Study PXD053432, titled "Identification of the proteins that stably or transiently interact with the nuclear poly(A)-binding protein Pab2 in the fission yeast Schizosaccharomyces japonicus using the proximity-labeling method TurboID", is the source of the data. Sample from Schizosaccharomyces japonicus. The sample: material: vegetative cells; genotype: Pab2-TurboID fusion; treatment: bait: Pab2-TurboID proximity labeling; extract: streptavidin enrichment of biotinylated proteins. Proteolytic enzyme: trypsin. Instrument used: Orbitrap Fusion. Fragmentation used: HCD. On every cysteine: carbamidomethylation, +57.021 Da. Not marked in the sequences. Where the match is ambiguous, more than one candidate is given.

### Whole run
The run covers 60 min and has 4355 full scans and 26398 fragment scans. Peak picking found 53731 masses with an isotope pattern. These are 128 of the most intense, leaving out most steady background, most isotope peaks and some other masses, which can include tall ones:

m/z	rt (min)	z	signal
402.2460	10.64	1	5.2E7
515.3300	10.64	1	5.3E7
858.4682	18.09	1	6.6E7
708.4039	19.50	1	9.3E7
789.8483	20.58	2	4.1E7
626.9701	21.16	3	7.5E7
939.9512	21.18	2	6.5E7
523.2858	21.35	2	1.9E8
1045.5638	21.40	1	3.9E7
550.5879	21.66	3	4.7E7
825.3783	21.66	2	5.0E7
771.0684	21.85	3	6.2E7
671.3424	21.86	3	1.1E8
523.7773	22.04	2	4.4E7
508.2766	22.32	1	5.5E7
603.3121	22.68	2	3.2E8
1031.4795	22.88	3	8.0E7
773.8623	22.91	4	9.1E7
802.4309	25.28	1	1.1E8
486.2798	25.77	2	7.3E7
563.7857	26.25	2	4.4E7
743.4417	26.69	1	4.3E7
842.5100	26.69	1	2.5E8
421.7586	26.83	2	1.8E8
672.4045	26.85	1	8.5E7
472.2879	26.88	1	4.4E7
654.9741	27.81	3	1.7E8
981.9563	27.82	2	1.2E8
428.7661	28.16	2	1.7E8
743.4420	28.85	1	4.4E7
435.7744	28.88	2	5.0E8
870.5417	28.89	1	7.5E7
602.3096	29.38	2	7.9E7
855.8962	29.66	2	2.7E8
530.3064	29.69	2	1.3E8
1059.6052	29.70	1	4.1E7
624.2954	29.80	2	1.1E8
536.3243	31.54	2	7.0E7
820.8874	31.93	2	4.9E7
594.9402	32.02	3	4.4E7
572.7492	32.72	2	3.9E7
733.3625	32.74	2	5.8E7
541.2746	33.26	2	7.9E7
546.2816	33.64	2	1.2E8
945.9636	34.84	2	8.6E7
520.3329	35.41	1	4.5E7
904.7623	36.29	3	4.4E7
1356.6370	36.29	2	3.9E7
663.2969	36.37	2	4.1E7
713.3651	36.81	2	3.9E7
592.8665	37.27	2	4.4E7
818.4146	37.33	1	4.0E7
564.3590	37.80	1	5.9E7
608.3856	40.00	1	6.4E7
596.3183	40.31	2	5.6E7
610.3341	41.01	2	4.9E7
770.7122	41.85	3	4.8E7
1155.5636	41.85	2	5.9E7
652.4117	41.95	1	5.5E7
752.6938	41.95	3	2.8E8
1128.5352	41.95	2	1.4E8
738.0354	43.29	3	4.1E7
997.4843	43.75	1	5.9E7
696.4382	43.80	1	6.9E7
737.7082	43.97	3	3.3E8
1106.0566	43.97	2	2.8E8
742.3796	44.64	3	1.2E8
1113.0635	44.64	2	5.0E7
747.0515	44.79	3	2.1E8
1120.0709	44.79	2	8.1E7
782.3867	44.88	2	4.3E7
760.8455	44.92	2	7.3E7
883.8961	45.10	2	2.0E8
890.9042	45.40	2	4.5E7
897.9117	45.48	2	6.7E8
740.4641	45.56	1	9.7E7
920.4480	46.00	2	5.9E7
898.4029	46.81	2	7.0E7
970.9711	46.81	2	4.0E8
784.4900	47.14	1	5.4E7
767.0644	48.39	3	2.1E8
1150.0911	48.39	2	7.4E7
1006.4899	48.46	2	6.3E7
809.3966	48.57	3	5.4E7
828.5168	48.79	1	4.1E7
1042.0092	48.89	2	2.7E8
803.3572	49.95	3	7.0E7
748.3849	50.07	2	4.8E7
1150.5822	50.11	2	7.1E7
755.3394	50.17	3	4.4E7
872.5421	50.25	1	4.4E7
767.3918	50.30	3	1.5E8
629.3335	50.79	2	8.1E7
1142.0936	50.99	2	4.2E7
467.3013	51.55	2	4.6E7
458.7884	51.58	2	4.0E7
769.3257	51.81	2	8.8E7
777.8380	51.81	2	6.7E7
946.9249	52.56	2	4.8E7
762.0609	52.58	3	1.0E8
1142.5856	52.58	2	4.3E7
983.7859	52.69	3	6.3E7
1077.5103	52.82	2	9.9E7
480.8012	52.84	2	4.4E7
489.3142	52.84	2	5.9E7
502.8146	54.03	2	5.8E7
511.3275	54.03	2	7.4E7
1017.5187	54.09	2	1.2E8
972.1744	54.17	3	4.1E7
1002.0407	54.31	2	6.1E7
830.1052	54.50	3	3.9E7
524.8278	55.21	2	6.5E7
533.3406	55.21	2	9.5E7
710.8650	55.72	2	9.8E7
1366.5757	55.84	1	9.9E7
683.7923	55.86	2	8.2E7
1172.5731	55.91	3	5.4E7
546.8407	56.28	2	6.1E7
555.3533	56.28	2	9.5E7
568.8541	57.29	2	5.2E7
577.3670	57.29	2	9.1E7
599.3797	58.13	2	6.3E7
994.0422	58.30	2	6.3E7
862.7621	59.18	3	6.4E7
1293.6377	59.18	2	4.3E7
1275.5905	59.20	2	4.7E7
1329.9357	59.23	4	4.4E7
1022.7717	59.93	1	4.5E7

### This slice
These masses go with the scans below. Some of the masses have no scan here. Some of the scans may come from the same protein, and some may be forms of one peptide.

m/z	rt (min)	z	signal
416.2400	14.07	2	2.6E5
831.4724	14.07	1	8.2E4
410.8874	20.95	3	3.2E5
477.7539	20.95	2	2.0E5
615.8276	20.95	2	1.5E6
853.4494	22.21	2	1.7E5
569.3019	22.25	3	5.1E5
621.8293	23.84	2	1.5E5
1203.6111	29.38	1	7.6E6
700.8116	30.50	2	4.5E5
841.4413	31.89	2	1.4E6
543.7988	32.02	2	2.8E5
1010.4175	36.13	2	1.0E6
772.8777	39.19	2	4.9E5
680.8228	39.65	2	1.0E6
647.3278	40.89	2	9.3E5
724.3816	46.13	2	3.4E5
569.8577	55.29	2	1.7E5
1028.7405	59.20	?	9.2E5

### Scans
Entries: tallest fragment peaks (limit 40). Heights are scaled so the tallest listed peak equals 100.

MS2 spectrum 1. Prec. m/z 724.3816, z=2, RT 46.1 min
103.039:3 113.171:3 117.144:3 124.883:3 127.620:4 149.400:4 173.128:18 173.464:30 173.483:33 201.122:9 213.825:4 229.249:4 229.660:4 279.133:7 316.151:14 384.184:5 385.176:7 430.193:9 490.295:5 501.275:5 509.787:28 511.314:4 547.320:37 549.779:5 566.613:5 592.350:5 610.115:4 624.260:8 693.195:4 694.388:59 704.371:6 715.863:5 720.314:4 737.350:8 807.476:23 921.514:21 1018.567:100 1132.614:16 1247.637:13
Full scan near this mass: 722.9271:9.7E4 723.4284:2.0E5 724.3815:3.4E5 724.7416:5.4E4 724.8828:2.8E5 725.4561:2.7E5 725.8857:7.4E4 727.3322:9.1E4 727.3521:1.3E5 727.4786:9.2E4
Call: SLDNPNLFGTITR (99%)
From: ABM domain-containing protein (SJAG_04326, B6K6J3)
Assignments: 1018.567: y9, 694.388: y6, 547.320: y5, 509.787: y9^2, 807.476: y7, 921.514: y8, 173.128: a2, 1132.614: y10, 316.151: b3, 1247.637: y11, 430.193: b4, 201.122: b2, 624.260: b6-17, 737.350: b7-17, 490.295: y4, 715.863: precursor-17^2, 501.275: y9-17^2

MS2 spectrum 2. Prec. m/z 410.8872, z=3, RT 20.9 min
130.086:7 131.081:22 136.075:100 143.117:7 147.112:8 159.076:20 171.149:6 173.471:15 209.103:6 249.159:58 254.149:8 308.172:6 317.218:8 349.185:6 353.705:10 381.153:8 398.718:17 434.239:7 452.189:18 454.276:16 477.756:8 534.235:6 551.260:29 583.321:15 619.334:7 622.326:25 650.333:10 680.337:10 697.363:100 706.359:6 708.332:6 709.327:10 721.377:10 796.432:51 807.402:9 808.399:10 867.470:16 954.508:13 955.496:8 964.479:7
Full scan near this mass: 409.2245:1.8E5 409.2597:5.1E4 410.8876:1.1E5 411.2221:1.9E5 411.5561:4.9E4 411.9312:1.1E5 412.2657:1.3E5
Call: YLSAVNEHAVK (99%)
From: ABM domain-containing protein (SJAG_04326, B6K6J3)
Assignments: 136.075: immonium Y, 697.363: y6, 249.159: a2, 796.432: y7, 131.081: int SA-28, 159.076: int SA, 452.189: int NEHA, 398.718: y7^2, 454.276: y4, 867.470: y8, 583.321: y5, 954.508: y9, 680.337: y6-17, 381.153: int NEH, 477.756: y9^2, 147.112: y1, 317.218: y3, 130.086: y1-17, 434.239: y8^2, 209.103: int HA, 349.185: y6^2, 308.172: int HAV

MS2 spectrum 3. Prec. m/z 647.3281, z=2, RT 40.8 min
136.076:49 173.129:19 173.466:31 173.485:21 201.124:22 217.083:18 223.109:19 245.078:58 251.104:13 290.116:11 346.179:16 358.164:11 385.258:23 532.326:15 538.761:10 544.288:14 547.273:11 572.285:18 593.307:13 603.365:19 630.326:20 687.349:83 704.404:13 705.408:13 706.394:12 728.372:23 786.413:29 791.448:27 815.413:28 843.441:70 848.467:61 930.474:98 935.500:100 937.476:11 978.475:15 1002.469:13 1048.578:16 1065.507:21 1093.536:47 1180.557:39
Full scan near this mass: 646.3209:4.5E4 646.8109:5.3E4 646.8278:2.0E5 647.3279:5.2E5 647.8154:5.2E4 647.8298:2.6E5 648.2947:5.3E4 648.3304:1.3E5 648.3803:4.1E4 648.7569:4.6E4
Call: ISYSGVGYLTHP (99%)
From: ABM domain-containing protein (SJAG_04326, B6K6J3)
Assignments: 930.474: y9, 687.349: y6, 843.441: y8, 136.076: immonium Y, 1093.536: y10, 1180.557: y11, 786.413: y7, 201.124: b2, 630.326: y5, 223.109: int SY-28, 173.129: a2, 346.179: b3-18, 251.104: int SY, 547.273: y10^2

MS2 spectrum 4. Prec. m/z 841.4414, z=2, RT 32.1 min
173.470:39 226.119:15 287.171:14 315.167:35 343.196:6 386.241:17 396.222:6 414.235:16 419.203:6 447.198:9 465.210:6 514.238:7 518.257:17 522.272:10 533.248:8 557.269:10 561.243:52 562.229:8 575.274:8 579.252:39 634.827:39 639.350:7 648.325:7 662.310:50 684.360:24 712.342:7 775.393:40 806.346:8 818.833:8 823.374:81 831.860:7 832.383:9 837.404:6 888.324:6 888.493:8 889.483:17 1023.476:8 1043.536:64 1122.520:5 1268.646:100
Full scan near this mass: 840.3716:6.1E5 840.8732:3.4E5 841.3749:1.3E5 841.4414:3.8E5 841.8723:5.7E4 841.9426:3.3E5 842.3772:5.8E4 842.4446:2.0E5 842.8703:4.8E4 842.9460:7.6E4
Call: ASGVVPQPQAVTDADVK (90%)
From: ABM domain-containing protein (SJAG_04326, B6K6J3)
Assignments: 1268.646: y12, 1043.536: y10, 634.827: y12^2, 315.167: b4, 684.360: y13^2, 386.241: a5, 414.235: b5, 287.171: a4, 522.272: y10^2, 639.350: b7, 648.325: y6, 343.196: y3-18, 396.222: b5-18

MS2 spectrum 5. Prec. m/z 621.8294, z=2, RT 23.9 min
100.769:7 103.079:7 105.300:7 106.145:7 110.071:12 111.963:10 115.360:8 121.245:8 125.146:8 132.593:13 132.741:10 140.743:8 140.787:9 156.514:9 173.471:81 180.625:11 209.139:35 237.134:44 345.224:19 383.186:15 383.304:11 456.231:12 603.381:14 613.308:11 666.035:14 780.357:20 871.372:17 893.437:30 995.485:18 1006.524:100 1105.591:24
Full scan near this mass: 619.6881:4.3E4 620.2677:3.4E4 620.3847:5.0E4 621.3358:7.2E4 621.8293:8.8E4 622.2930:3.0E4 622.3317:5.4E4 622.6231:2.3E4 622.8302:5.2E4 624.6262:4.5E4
Call: HVILCTGDVTK (99%)
From: GCS light chain (gcs2, B6K4D8)
Assignments: 1006.524: y9, 237.134: b2, 209.139: a2, 893.437: y8, 1105.591: y10, 780.357: y7, 995.485: b9, 110.071: immonium H, 613.308: precursor-17^2

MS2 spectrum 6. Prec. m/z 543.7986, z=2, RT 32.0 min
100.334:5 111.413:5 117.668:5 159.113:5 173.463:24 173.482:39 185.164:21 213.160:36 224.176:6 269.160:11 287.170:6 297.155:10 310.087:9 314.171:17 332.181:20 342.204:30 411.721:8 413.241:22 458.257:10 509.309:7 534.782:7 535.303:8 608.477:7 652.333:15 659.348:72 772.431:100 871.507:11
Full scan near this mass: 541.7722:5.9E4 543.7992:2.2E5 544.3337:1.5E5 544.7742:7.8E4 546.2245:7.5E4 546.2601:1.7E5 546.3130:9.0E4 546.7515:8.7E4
Call: AGSVLDQIQR (90%)
From: GDP-mannose transporter (vrg4, B6JVD2)
Assignments: 772.431: y6, 659.348: y5, 871.507: y7, 297.155: b4-18

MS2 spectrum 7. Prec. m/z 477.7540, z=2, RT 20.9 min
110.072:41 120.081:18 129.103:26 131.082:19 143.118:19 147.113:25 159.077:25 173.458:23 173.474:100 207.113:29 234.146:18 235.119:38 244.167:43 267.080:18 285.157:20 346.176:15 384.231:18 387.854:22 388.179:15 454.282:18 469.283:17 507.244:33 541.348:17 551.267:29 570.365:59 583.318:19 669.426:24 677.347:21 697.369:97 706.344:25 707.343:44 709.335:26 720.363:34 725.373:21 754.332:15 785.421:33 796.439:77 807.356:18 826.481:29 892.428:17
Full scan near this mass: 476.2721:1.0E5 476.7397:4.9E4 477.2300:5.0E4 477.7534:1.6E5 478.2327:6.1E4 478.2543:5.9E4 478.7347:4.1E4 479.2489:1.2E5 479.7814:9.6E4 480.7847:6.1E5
Against scan 2, this peptide measures about 276.15 Da lighter. The two peak together, so the shorter may have broken off the longer in the ion source. Shared peaks include that scan's y1, y4, y5, y6 and y7.
Call: SAVNEHAVK (99%)
From: ABM domain-containing protein (SJAG_04326, B6K6J3)
Assignments: 697.369: y6, 796.439: y7, 110.072: immonium H, 709.335: b7, 129.103: y1-18, 147.113: y1, 159.077: b2, 285.157: int AVN, 131.082: a2, 583.318: y5, 454.282: y4

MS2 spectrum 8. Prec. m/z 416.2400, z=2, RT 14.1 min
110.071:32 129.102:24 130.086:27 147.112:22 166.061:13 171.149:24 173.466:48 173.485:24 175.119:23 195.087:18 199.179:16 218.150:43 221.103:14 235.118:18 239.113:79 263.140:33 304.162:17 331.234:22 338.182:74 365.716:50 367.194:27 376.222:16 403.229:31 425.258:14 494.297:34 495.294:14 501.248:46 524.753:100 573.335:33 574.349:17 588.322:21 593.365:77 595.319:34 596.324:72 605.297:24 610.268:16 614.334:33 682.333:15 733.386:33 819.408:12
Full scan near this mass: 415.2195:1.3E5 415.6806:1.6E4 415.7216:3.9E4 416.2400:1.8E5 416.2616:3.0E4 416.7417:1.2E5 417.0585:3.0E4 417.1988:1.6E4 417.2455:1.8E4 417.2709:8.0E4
Call: THVYIAK (99%)
From: ABM domain-containing protein (SJAG_04326, B6K6J3)
Assignments: 239.113: b2, 593.365: y5, 338.182: b3, 596.324: b5-18, 365.716: y6^2, 501.248: b4, 218.150: y2, 494.297: y4, 263.140: int VY, 614.334: b5, 110.071: immonium H, 130.086: y1-17, 129.102: y1-18, 147.112: y1, 331.234: y3, 376.222: int VYI, 221.103: b2-18

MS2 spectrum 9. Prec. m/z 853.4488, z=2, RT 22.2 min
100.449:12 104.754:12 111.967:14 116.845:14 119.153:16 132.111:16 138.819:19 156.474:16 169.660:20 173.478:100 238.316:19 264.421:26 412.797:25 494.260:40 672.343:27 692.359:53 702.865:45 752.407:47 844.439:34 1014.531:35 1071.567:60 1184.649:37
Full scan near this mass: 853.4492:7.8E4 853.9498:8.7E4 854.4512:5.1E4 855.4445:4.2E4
Call: TTVGYIGGHKPTPSYK (90%)
From: peptide-methionine (S)-S-oxide reductase (mxr1, B6JVK5)
Assignments: 1071.567: y10, 692.359: b7, 752.407: y14^2, 702.865: y13^2, 494.260: y4, 1184.649: y11, 1014.531: b10, 844.439: precursor-18^2

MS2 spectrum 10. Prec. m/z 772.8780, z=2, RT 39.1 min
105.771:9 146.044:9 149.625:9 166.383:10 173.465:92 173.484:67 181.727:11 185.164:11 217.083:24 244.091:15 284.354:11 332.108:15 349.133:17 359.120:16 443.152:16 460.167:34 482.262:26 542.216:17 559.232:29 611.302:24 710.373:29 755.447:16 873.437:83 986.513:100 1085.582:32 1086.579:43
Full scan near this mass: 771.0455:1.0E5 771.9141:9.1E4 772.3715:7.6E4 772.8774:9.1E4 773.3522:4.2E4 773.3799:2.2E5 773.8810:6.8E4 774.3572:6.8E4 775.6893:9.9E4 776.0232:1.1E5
Call: TDDQVLYVEYTAK (99%)
From: ABM domain-containing protein (SJAG_04326, B6K6J3)
Assignments: 986.513: y8, 873.437: y7, 1086.579: y9 iso1, 460.167: b4, 1085.582: y9, 710.373: y6, 559.232: b5, 482.262: y4, 611.302: y5, 217.083: b2, 542.216: b5-17, 359.120: int DDQ, 244.091: int DQ, 332.108: b3

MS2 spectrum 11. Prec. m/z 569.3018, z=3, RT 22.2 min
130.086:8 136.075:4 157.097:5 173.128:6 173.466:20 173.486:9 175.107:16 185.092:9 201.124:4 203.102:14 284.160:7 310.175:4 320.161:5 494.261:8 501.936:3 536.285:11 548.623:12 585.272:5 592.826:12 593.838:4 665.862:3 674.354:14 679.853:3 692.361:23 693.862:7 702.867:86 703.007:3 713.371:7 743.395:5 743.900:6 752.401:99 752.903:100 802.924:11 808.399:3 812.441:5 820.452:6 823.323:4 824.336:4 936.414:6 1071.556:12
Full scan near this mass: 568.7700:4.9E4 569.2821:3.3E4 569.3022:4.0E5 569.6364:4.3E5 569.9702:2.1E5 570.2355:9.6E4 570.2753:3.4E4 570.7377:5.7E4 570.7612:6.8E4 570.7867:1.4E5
Same neutral mass as scan 9, at another charge and at about the same time. The peaks in common include that scan's b7, y4, y10, y13^2 and y14^2.
Call: TTVGYIGGHKPTPSYK (99%)
From: peptide-methionine (S)-S-oxide reductase (mxr1, B6JVK5)
Assignments: 752.903: y14^2 iso1, 752.401: y14^2, 702.867: y13^2, 692.361: b7, 175.107: a2, 203.102: b2, 674.354: y12^2, 592.826: y11^2, 1071.556: y10, 802.924: y15^2, 536.285: y10^2, 185.092: b2-18, 494.261: y4, 130.086: y1-17, 693.862: y13-18^2, 284.160: b3-18, 820.452: y7, 743.900: y14-18^2 iso1, 173.128: int TV-28, 743.395: y14-18^2, 157.097: int VG, 320.161: int VGY, 136.075: immonium Y, 201.124: int TV, 310.175: y2, 501.936: y14^3

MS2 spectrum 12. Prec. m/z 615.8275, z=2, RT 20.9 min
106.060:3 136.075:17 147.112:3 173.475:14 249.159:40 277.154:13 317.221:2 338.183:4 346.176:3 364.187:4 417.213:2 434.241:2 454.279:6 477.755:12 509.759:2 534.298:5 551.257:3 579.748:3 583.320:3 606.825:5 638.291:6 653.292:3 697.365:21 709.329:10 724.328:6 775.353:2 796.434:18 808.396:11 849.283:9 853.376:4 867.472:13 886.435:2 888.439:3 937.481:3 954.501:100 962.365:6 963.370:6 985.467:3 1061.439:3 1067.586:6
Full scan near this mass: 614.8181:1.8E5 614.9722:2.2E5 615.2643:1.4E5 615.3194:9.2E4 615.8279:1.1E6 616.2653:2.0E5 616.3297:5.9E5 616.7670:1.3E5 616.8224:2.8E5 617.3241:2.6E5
The same neutral mass as scan 2, at another charge and at about the same time. Shared peaks include that scan's y4, y5, y6, y7, y8, y8^2, y9 and y9^2.
Call: YLSAVNEHAVK (99%)
From: ABM domain-containing protein (SJAG_04326, B6K6J3)
Assignments: 954.501: y9, 249.159: a2, 697.365: y6, 796.434: y7, 136.075: immonium Y, 867.472: y8, 277.154: b2, 477.755: y9^2, 454.279: y4, 1067.586: y10, 606.825: precursor-18^2, 534.298: b5, 364.187: b3, 583.320: y5, 937.481: y9-17, 346.176: b3-18, 147.112: y1, 985.467: b9, 417.213: b4-18, 434.241: y8^2, 317.221: y3

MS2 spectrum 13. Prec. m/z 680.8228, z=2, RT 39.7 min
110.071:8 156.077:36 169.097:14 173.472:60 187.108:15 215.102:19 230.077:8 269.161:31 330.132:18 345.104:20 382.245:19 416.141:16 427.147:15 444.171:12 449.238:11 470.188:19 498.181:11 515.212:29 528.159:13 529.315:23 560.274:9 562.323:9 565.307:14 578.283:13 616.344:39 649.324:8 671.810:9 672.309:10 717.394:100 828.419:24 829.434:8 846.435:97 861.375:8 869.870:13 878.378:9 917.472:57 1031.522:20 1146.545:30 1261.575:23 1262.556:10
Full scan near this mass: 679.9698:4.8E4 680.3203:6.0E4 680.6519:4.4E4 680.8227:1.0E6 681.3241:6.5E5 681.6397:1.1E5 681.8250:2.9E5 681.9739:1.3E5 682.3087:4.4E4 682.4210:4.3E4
Call: VDDNAETSFIIH (99%)
From: ABM domain-containing protein (SJAG_04326, B6K6J3)
Assignments: 717.394: y6, 846.435: y7, 917.472: y8, 616.344: y5, 156.077: y1, 269.161: y2, 1146.545: y10, 515.212: b5, 828.419: y7-18, 1261.575: y11, 529.315: y4, 1031.522: y9, 345.104: int DDN, 382.245: y3, 215.102: b2, 330.132: b3, 416.141: int DDNA, 427.147: b4-17, 187.108: a2, 444.171: b4, 498.181: b5-17, 449.238: int TSFI, 672.309: precursor-17^2, 671.810: precursor-18^2, 110.071: immonium H, 230.077: int DN

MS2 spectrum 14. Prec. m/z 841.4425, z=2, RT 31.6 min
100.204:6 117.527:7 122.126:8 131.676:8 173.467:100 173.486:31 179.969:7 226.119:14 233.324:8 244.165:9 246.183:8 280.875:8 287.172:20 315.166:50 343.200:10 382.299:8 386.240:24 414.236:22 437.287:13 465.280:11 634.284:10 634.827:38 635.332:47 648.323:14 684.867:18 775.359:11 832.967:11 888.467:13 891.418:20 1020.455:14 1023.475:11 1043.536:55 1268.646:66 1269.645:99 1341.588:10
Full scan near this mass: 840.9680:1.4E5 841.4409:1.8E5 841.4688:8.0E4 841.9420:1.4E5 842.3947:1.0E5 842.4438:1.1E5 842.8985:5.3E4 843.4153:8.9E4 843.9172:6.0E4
The same precursor as scan 4. Shared peaks include that scan's b4, b5, y6, y10, y12 and y12^2.
Call: ASGVVPQPQAVTDADVK (90%)
From: ABM domain-containing protein (SJAG_04326, B6K6J3)
Assignments: 1269.645: y12 iso1, 1268.646: y12, 1043.536: y10, 315.166: b4, 635.332: y12^2 iso1, 634.827: y12^2, 386.240: a5, 414.236: b5, 287.172: a4, 648.323: y6, 343.200: y3-18, 246.183: y2

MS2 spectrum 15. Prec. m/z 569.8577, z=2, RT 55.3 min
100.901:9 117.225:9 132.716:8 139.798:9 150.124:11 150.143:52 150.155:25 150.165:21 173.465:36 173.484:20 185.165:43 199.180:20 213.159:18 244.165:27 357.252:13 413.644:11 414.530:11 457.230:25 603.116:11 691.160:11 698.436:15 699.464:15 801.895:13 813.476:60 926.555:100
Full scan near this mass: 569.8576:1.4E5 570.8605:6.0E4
Call: VLIDDLLLPK (99%)
From: DNA polymerase epsilon subunit D (dpb4, B6K803)
Assignments: 926.555: y8, 813.476: y7, 185.165: a2, 244.165: y2, 457.230: int LIDD, 213.159: b2, 698.436: y6, 357.252: y3

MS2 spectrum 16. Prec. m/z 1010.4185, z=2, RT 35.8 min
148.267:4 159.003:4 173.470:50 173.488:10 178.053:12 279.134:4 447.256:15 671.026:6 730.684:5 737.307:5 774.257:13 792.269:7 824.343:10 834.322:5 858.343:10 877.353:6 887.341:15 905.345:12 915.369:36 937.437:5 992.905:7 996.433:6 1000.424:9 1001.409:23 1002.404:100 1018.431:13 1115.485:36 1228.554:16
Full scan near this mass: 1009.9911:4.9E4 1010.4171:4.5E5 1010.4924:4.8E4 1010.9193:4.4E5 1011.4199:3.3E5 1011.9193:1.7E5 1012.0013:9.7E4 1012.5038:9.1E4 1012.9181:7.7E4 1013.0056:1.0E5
Call: no peptide assigned

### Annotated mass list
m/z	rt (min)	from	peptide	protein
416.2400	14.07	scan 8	THVYIAK	ABM domain-containing protein (B6K6J3)
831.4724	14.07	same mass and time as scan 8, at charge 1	THVYIAK	ABM domain-containing protein (B6K6J3)
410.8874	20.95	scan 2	YLSAVNEHAVK	ABM domain-containing protein (B6K6J3)
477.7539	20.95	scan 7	SAVNEHAVK	ABM domain-containing protein (B6K6J3)
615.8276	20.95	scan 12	YLSAVNEHAVK	ABM domain-containing protein (B6K6J3)
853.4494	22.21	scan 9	TTVGYIGGHKPTPSYK	mxr1
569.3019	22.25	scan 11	TTVGYIGGHKPTPSYK	mxr1
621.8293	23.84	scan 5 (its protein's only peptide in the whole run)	HVILCTGDVTK	gcs2 (rests on one peptide)
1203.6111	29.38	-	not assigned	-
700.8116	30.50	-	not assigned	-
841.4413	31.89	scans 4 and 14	ASGVVPQPQAVTDADVK	ABM domain-containing protein (B6K6J3)
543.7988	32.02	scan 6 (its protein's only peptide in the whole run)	AGSVLDQIQR	vrg4 (rests on one peptide)
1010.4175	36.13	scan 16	not assigned	-
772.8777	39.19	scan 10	TDDQVLYVEYTAK	ABM domain-containing protein (B6K6J3)
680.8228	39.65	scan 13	VDDNAETSFIIH	ABM domain-containing protein (B6K6J3)
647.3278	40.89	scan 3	ISYSGVGYLTHP	ABM domain-containing protein (B6K6J3)
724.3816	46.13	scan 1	SLDNPNLFGTITR	ABM domain-containing protein (B6K6J3)
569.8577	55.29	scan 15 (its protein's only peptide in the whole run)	VLIDDLLLPK	dpb4 (rests on one peptide)
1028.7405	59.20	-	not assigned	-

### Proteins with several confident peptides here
- Scans 1, 2, 3, 4, 7, 8, 10, 12, 13 and 14: 8 peptides of ABM domain-containing protein (SJAG_04326, B6K6J3). These scans cover residues 10-16, 30-40, 123-135, 147-171, 175-191 and 195-206 of its 206 residues.